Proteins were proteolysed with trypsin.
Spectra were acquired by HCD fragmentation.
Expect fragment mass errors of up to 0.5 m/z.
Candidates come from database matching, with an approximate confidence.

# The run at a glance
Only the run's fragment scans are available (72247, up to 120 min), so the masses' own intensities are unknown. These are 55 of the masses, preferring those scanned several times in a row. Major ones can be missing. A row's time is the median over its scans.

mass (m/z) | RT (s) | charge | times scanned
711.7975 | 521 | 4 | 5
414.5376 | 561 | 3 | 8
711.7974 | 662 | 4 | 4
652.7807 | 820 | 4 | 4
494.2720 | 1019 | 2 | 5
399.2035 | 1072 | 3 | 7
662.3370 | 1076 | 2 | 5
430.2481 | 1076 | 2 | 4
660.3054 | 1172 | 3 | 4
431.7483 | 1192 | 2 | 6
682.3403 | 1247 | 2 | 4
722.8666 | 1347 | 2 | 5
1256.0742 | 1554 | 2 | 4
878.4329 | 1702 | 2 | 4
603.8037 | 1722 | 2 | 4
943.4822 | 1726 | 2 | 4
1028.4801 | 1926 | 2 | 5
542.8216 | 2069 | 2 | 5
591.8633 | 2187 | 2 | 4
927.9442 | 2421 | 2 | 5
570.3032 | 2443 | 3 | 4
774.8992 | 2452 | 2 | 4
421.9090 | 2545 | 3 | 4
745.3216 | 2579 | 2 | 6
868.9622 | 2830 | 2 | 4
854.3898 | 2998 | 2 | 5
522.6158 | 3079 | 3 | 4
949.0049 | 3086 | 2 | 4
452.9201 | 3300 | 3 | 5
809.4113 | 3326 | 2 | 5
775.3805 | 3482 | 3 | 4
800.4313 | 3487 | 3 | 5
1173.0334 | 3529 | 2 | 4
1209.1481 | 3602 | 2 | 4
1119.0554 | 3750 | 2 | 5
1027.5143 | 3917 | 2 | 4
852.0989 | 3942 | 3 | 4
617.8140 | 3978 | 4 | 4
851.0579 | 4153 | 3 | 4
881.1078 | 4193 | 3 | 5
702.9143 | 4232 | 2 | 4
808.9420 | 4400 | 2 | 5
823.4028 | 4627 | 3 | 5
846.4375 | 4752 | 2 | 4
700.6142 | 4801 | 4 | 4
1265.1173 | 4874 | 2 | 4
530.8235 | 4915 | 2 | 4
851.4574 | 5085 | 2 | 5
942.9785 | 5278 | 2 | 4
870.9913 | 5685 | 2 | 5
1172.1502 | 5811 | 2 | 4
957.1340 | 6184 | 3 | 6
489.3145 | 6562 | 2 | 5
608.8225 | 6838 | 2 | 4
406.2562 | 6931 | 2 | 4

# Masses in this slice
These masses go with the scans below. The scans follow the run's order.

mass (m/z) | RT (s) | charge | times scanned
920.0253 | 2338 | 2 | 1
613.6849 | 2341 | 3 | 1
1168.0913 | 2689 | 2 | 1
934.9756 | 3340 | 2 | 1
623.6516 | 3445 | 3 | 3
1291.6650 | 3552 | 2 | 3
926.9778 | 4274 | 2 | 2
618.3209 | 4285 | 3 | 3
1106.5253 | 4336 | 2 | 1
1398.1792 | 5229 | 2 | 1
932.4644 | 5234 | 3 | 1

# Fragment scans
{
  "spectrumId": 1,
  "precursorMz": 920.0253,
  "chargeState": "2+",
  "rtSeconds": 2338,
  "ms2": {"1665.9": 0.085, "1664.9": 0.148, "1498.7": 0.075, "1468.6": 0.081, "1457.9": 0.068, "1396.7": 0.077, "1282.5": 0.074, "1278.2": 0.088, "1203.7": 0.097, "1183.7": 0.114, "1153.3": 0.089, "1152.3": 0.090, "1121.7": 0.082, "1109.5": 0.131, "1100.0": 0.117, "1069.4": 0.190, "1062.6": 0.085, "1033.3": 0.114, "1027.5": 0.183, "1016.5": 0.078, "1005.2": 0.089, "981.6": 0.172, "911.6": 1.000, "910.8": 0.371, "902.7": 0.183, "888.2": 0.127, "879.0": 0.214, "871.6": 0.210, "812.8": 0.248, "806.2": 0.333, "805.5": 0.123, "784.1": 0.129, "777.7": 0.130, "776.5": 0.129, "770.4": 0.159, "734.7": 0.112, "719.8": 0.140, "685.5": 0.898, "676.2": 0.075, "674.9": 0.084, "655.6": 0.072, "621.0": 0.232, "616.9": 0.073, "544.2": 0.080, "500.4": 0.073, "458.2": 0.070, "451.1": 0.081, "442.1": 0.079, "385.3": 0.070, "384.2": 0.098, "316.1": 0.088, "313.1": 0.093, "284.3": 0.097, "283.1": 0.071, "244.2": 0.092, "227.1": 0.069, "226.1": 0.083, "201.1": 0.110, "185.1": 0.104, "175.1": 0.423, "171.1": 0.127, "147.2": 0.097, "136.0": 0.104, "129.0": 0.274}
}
Ions assigned: y(13)²⁺ = 685.5 | y(1) = 175.1 | parent-H2O²⁺ = 910.8 | y(12)²⁺ = 621.0 | b(10) = 1069.4 | y(10) = 1027.5 | y(7) = 770.4 | b(16) = 1664.9 | b(15)²⁺ = 776.5 | y(11) or b(11) = 1183.7 | y(3)-NH3 = 384.2 | b(16) M+1 = 1665.9 | y(13)-H2O²⁺ = 676.2 | b(12) = 1282.5 | y(4) = 500.4
Ranked matches:
1. KLLDEGRAGENVGVLLR 0.99

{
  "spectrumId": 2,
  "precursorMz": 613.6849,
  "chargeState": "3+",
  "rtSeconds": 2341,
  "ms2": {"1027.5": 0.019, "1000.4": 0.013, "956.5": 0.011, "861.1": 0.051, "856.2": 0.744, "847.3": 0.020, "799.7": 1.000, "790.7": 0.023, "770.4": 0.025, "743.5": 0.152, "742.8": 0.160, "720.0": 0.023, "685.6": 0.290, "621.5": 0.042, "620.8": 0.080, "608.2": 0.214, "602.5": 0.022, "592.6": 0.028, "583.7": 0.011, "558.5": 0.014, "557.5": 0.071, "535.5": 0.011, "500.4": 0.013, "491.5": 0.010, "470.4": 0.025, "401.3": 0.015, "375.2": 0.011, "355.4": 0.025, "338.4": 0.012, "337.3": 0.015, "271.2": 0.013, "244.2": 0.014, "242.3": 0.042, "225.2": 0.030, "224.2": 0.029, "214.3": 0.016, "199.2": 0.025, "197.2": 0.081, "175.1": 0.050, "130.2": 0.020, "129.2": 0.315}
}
Same neutral mass as scan 1, at another charge and at about the same time. Shared peaks include that scan's y(1), y(4), y(7), y(12)²⁺ and y(13)²⁺.
Ions assigned: y(15)²⁺ = 799.7 | y(16)²⁺ = 856.2 | y(13)²⁺ = 685.6 | y(14)²⁺ = 742.8 | y(12)²⁺ = 620.8 | y(5) = 557.5 | y(1) = 175.1 | b(2) = 242.3 | b(2)-NH3 = 225.2 | b(2)-H2O = 224.2 | b(4) = 470.4 | y(7) = 770.4 | b(3) = 355.4 | y(15)-H2O²⁺ = 790.7 | b(14)²⁺ = 720.0 | y(16)-H2O²⁺ = 847.3 | y(3) = 401.3 | y(5) M+1 = 558.5 | y(4) = 500.4
Ranked matches:
1. KLLDEGRAGENVGVLLR 0.99

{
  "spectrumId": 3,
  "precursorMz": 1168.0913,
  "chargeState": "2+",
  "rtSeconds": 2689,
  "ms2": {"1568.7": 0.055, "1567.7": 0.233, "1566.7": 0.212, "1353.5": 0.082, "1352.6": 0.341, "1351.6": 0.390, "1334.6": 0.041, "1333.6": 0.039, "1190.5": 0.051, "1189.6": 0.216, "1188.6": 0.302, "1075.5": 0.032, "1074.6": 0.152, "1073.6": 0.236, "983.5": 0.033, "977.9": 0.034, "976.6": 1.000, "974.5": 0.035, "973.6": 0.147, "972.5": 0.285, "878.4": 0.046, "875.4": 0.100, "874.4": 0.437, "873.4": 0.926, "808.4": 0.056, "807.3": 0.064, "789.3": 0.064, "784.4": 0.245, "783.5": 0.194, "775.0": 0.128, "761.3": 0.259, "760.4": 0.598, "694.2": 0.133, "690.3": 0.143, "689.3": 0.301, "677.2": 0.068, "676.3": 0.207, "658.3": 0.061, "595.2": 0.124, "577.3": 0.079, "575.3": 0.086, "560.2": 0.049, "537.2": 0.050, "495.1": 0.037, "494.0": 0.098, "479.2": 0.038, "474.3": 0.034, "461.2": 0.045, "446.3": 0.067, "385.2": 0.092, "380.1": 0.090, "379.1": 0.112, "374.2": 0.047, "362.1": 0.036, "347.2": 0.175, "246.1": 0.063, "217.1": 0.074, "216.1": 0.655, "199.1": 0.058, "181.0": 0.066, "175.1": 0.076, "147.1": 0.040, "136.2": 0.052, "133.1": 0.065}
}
Ions assigned: y(8) = 873.4 | y(7) = 760.4 | y(8) M+1 = 874.4 | y(12) = 1351.6 | y(12) M+1 = 1352.6 | y(11) = 1188.6 | y(6) = 689.3 | y(9) = 972.5 | y(7) M+1 = 761.3 | y(10) = 1073.6 | y(11) M+1 = 1189.6 | y(12)²⁺ = 676.3 | y(3) = 347.2 | y(10) M+1 = 1074.6 | y(9) M+1 = 973.6 | y(6) M+1 = 690.3 | y(11)²⁺ = 595.2 | y(5) = 575.3 | y(1) = 175.1 | b(2) = 217.1 | y(4) = 446.3 | y(2) = 246.1 | b(2)-H2O = 199.1 | immonium Y = 136.2 | y(10)²⁺ = 537.2 | y(12)-NH3 = 1334.6 | y(12)-H2O = 1333.6
Ranked matches:
1. TDVQNARAQYDTVLANEVTAR 0.99

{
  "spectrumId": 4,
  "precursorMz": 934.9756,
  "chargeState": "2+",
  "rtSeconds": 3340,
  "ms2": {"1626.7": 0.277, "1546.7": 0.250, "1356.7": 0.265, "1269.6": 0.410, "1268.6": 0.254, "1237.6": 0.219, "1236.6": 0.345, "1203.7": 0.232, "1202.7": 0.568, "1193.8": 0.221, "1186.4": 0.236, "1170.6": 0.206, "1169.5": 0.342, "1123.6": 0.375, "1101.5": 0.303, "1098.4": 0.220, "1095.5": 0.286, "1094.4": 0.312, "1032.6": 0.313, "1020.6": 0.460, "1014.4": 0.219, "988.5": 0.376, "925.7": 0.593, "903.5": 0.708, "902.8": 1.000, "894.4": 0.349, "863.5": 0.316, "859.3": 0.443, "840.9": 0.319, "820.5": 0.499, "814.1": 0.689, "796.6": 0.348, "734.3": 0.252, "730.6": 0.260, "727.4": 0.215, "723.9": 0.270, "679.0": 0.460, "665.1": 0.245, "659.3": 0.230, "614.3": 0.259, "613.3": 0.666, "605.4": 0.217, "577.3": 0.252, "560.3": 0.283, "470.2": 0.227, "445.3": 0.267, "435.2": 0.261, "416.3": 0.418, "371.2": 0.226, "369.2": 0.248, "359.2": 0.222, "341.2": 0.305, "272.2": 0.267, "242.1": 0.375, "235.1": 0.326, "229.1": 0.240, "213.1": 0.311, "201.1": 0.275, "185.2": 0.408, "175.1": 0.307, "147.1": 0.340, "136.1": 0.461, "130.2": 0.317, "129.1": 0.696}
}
Ions assigned: y(1)-H2O = 129.1 | parent-H2O²⁺ = 925.7 | y(11) = 1202.7 | y(8) = 859.3 | y(9) = 988.5 | y(14)²⁺ = 796.6 | y(1) = 147.1 | b(7)-H2O = 863.5 | y(10) = 1101.5 | y(5) = 560.3 | y(7) = 730.6 | y(11) M+1 = 1203.7 | y(6) = 659.3
Ranked matches:
1. YNM(ox)ELTLEEAVRGVTK 0.99

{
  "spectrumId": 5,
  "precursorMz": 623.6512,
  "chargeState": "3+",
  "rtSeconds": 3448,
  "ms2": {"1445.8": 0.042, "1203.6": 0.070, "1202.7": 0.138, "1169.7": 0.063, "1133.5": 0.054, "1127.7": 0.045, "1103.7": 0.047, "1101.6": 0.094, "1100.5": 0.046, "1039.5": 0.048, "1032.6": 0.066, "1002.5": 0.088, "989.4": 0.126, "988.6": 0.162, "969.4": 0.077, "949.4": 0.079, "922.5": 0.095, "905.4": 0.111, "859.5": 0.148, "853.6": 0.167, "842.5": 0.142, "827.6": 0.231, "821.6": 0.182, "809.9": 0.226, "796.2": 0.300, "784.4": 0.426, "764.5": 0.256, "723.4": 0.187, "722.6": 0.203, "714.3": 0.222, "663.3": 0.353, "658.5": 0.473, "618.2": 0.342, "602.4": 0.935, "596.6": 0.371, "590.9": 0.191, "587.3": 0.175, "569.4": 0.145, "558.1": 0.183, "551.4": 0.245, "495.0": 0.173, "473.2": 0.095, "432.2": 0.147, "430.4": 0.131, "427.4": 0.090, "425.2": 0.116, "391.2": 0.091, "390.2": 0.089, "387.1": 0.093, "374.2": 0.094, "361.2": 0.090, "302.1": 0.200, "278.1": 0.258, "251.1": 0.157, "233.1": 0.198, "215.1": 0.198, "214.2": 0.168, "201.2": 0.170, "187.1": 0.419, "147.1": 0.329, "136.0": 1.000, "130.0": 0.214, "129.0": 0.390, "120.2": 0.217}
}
Same neutral mass as scan 4, at another charge, but 2 min later. Recurring here: scan 4's y(1), y(8), y(9), y(10), y(11) and y(14)²⁺.
Ions assigned: immonium Y = 136.0 | y(12)²⁺ = 658.5 | y(1)-H2O = 129.0 | b(10)-H2O²⁺ = 596.6 | y(1) = 147.1 | y(14)²⁺ = 796.2 | b(2) = 278.1 | y(10)²⁺ = 551.4 | y(9)²⁺ = 495.0 | y(9) = 988.6 | y(8) = 859.5 | y(15)³⁺ = 569.4 | y(8)-NH3 = 842.5 | y(11) = 1202.7 | y(8)²⁺ = 430.4 | y(9) M+1 = 989.4 | b(3) = 425.2 | y(10) = 1101.6 | y(4)-NH3 = 387.1 | y(11) M+1 = 1203.6
Ranked matches:
1. YNM(ox)ELTLEEAVRGVTK 0.99

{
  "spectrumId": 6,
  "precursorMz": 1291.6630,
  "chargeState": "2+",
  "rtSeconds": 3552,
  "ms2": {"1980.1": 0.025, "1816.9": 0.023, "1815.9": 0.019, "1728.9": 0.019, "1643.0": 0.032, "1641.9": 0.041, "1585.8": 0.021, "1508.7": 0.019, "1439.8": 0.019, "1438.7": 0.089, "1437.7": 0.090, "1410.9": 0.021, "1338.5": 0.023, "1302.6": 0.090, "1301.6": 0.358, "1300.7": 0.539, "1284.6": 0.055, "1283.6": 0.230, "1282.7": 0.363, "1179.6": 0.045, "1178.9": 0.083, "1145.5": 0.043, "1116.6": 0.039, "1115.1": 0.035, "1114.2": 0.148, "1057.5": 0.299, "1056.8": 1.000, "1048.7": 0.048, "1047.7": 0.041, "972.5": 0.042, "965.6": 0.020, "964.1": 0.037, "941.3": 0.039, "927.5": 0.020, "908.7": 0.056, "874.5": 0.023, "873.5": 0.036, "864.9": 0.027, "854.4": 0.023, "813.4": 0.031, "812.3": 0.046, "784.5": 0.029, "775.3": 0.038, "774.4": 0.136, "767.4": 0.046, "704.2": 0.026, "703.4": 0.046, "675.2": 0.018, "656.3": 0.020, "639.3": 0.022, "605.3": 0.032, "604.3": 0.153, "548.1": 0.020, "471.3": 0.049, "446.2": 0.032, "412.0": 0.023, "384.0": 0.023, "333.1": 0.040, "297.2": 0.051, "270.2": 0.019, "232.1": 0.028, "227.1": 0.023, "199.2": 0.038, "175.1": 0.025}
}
Ions assigned: y(22)²⁺ = 1056.8 | y(14) = 1300.7 | parent-H2O²⁺ = 1282.7 | y(14) M+1 = 1301.6 | y(6) = 604.3 | y(23)²⁺ = 1114.2 | y(8) = 774.4 | y(15) = 1437.7 | y(15) M+1 = 1438.7 | y(24)²⁺ = 1178.9 | b(4) = 471.3 | b(7) = 767.4 | y(7) = 703.4 | b(11) = 1145.5 | y(10) = 972.5 | y(17) = 1641.9 | y(22)-H2O²⁺ = 1047.7 | y(3) = 333.1 | y(12) = 1116.6 | b(9) = 941.3 | y(8) M+1 = 775.3 | a(2) = 199.2 | y(9) = 873.5 | y(6) M+1 = 605.3 | y(17) M+1 = 1643.0 | y(4) = 446.2 | y(2) = 232.1 | y(18)²⁺ = 864.9 | y(7) M+1 = 704.2 | y(1) = 175.1 | b(8) = 854.4 | y(9) M+1 = 874.5 | y(19) M+1 = 1816.9 | b(2) = 227.1 | b(6) = 639.3 | y(18) = 1728.9 | y(19) = 1815.9
Ranked matches:
1. IIEDPAQSSGFHPSGSVVAVGTLTGR 0.99

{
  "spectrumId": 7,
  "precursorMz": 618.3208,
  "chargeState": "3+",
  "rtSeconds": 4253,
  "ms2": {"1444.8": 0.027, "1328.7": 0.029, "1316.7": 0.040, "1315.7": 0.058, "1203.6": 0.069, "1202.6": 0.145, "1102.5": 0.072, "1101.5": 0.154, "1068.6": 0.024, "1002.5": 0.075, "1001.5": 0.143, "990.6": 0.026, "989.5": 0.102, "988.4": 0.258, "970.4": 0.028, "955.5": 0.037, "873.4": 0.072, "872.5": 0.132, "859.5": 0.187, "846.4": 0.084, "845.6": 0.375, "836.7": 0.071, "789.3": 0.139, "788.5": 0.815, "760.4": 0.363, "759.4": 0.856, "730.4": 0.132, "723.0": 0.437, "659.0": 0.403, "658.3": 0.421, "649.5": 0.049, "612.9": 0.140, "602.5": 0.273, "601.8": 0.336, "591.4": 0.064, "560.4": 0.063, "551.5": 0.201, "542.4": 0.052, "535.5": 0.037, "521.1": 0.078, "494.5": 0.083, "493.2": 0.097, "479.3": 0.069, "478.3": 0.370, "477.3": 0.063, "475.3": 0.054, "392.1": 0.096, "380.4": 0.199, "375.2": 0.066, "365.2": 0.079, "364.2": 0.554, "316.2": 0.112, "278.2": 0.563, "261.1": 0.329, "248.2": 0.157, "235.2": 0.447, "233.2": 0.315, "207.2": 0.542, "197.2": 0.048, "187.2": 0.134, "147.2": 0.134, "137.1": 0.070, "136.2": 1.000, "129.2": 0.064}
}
Against scan 5, the neutral mass is about 15.99 Da lighter. Recurring here: scan 5's b(2), y(1), y(8), y(9), y(10), y(10)²⁺, y(11) and y(12)²⁺. Shifted by that mass, divided by the ion's charge: that scan's y(14)²⁺ to 788.5.
Ions assigned: immonium Y = 136.2 | y(14)²⁺ = 788.5 | b(2) = 278.2 | y(13)²⁺ = 723.0 | y(12)²⁺ = 658.3 | y(15)²⁺ = 845.6 | y(11)²⁺ = 601.8 | b(2)-NH3 = 261.1 | y(9) = 988.4 | y(10)²⁺ = 551.5 | y(8) = 859.5 | y(2) = 248.2 | y(10) = 1101.5 | y(11) = 1202.6 | y(1) = 147.2 | y(7) = 730.4 | y(9) M+1 = 989.5 | b(3)-NH3 = 392.1 | y(9)²⁺ = 494.5 | b(4)-NH3 = 521.1 | y(10) M+1 = 1102.5 | y(11) M+1 = 1203.6 | y(1)-H2O = 129.2 | y(5) = 560.4 | y(12) = 1315.7 | y(12)-H2O²⁺ = 649.5 | y(12) M+1 = 1316.7 | y(9)-H2O = 970.4 | y(13) = 1444.8
Ranked matches:
1. YNMELTLEEAVRGVTK 0.99

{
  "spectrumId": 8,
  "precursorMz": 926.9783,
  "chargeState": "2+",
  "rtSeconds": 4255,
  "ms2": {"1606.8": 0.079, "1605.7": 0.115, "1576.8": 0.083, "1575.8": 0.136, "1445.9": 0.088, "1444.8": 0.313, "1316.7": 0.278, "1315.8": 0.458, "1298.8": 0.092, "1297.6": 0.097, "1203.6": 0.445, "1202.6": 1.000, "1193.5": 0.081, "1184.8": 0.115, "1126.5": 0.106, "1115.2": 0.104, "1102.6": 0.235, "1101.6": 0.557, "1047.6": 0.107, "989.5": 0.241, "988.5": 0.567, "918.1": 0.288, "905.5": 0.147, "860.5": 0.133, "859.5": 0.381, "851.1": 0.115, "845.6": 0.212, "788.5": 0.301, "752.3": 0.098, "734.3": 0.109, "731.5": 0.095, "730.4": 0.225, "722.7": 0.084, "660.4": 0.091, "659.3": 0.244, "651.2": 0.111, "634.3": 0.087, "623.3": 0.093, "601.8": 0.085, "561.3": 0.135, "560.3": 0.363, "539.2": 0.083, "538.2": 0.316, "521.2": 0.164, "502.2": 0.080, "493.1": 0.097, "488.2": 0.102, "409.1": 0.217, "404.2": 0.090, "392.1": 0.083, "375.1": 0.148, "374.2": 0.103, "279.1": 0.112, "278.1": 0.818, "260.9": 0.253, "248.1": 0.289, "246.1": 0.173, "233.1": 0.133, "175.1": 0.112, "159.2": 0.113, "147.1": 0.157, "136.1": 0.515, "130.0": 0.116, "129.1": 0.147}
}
Same neutral mass as scan 7, at another charge and at about the same time. The peaks in common include that scan's y(9), y(10), y(11), y(11)²⁺, y(12), y(13), y(14)²⁺ and y(15)²⁺.
Ions assigned: y(11) = 1202.6 | b(2) = 278.1 | y(9) = 988.5 | y(10) = 1101.6 | y(12) = 1315.8 | y(11) M+1 = 1203.6 | y(8) = 859.5 | y(5) = 560.3 | b(4) = 538.2 | y(13) = 1444.8 | y(14)²⁺ = 788.5 | y(2) = 248.1 | parent-H2O²⁺ = 918.1 | y(12) M+1 = 1316.7 | y(6) = 659.3 | y(9) M+1 = 989.5 | y(10) M+1 = 1102.6 | y(7) = 730.4 | b(3) = 409.1 | y(15)²⁺ = 845.6 | b(4)-NH3 = 521.2 | y(1) = 147.1 | y(1)-H2O = 129.1 | y(14) = 1575.8 | y(5) M+1 = 561.3 | y(8) M+1 = 860.5 | b(14) = 1605.7 | b(5) = 651.2 | b(6)-H2O = 734.3 | b(6) = 752.3 | y(7) M+1 = 731.5 | a(5) = 623.3 | y(6) M+1 = 660.4 | y(4) = 404.2 | y(13) M+1 = 1445.9 | b(5)-NH3 = 634.3 | y(11)²⁺ = 601.8 | b(3)-NH3 = 392.1 | y(14) M+1 = 1576.8 | b(4) M+1 = 539.2 | b(14) M+1 = 1606.8
Ranked matches:
1. YNMELTLEEAVRGVTK 0.99

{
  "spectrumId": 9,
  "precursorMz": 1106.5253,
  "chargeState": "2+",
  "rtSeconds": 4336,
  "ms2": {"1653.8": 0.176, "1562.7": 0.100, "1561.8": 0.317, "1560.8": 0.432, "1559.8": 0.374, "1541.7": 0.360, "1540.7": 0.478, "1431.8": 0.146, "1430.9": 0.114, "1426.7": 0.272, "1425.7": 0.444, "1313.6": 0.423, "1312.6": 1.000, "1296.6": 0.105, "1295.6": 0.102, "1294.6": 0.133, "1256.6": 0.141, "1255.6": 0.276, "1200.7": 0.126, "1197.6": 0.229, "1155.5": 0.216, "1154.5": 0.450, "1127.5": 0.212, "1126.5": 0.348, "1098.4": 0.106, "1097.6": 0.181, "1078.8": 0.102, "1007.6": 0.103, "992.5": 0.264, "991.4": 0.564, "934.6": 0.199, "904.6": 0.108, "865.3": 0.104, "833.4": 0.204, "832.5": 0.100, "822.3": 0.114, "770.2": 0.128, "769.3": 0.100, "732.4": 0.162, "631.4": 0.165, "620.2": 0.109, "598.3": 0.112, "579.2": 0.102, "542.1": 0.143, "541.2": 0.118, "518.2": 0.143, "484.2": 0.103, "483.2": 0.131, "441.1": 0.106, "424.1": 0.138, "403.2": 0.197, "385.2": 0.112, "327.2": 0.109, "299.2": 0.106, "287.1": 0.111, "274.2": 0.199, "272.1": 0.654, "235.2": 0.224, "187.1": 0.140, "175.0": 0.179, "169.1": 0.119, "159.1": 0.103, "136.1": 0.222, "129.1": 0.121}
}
Ions assigned: y(12) = 1312.6 | y(9) = 991.4 | y(14) = 1540.7 | y(10) = 1154.5 | y(13) = 1425.7 | y(12) M+1 = 1313.6 | y(14) M+1 = 1541.7 | y(11) = 1255.6 | y(13) M+1 = 1426.7 | y(9) M+1 = 992.5 | immonium Y = 136.1 | y(10) M+1 = 1155.5 | y(7) = 833.4 | y(8) = 934.6 | y(2) = 274.2 | y(3) = 403.2 | parent-H2O²⁺ = 1097.6 | y(1) = 175.0 | y(15) = 1653.8 | y(5) = 631.4 | y(6) = 732.4 | b(6)-NH3 = 542.1 | y(4) = 518.2 | y(11) M+1 = 1256.6 | y(12)-H2O = 1294.6 | b(8)-NH3 = 770.2 | b(6)-H2O = 541.2 | y(3)-H2O = 385.2 | b(5)-NH3 = 441.1 | b(8)-H2O = 769.3
Ranked matches:
1. GNNGDTLDLGTYGTTTLDEVR 0.99

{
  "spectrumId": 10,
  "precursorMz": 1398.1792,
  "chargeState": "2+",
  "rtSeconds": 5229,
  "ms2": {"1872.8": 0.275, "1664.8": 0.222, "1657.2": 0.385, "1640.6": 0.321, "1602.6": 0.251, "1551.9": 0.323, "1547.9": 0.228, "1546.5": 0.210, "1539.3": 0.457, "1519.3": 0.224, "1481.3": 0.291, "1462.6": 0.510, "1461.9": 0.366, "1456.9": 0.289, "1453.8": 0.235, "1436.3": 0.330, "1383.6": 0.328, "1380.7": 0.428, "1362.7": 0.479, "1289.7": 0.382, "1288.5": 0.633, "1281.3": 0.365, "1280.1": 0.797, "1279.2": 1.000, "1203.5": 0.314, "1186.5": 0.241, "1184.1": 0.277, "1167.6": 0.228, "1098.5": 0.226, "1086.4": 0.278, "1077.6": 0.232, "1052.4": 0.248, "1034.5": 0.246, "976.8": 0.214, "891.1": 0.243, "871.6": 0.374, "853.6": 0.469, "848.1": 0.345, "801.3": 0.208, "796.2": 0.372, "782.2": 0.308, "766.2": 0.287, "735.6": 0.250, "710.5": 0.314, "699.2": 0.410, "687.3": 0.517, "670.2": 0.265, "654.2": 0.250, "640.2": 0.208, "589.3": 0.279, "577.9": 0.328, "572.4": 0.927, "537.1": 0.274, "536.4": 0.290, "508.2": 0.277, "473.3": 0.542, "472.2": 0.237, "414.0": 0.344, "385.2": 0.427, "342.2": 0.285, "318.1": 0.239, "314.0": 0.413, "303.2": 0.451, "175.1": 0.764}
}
Ions assigned: y(5) = 572.4 | y(1) = 175.1 | y(12) = 1288.5 | y(4) = 473.3 | y(6) = 687.3 | y(2) = 303.2 | b(4) = 385.2 | b(3) = 314.0 | b(7) = 699.2 | y(12) M+1 = 1289.7 | y(8) = 871.6 | y(10) = 1086.4 | y(6)-NH3 = 670.2 | b(5) = 472.2 | y(19)²⁺ = 1098.5 | y(15) = 1664.8
Ranked matches:
1. SLIASQVWDMNFDSDTNAIDVAVKR 0.90

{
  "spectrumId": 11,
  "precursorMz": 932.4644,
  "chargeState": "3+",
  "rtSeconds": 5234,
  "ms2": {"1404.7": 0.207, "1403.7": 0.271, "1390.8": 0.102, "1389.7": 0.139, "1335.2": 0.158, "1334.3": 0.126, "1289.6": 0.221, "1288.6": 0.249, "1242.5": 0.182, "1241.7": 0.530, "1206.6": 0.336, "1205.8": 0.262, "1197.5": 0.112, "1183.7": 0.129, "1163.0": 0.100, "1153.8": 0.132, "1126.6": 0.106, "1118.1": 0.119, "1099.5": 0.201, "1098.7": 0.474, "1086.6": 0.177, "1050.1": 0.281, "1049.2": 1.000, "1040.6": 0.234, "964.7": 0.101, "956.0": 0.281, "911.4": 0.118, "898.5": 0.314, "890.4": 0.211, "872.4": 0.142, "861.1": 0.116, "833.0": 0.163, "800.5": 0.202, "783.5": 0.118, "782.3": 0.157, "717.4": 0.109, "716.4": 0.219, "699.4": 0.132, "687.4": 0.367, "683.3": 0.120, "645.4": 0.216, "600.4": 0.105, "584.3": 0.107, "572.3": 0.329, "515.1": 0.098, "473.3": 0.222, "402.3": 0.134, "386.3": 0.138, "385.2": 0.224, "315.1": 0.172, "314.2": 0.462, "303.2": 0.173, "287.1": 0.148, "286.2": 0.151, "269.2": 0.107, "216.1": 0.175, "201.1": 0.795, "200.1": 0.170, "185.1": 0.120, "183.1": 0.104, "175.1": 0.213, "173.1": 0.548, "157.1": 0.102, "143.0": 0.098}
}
The same neutral mass as scan 10, at another charge and at about the same time. The peaks in common include scan 10's y(1), y(2), y(4), y(5), y(6), y(10), y(12) and y(19)²⁺.
Ions assigned: y(18)²⁺ = 1049.2 | b(2) = 201.1 | a(2) = 173.1 | y(22)²⁺ = 1241.7 | y(19)²⁺ = 1098.7 | b(3) = 314.2 | y(6) = 687.4 | y(21)²⁺ = 1206.6 | y(5) = 572.3 | y(16)²⁺ = 898.5 | y(17)²⁺ = 956.0 | y(13) = 1403.7 | y(12) = 1288.6 | b(4) = 385.2 | y(4) = 473.3 | y(12) M+1 = 1289.6 | y(1) = 175.1 | y(13) M+1 = 1404.7 | y(7) = 800.5 | y(10) = 1086.6 | y(2) = 303.2 | y(15)²⁺ = 833.0 | a(3) = 286.2 | y(3) = 402.3 | b(7) = 699.4 | b(22)²⁺ = 1197.5 | b(6) = 600.4 | b(2)-H2O = 183.1 | y(1)-H2O = 157.1 | y(20)²⁺ = 1163.0
Ranked matches:
1. SLIASQVWDMNFDSDTNAIDVAVKR 0.99

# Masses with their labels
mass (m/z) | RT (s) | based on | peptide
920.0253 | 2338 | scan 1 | KLLDEGRAGENVGVLLR
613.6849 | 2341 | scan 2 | KLLDEGRAGENVGVLLR
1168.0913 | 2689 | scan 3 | TDVQNARAQYDTVLANEVTAR
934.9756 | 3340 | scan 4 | YNM(ox)ELTLEEAVRGVTK
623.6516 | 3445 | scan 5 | YNM(ox)ELTLEEAVRGVTK
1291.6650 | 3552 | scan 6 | IIEDPAQSSGFHPSGSVVAVGTLTGR
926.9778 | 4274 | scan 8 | YNMELTLEEAVRGVTK
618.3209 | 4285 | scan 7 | YNMELTLEEAVRGVTK
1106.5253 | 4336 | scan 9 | GNNGDTLDLGTYGTTTLDEVR
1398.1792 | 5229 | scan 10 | SLIASQVWDMNFDSDTNAIDVAVKR
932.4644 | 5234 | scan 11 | SLIASQVWDMNFDSDTNAIDVAVKR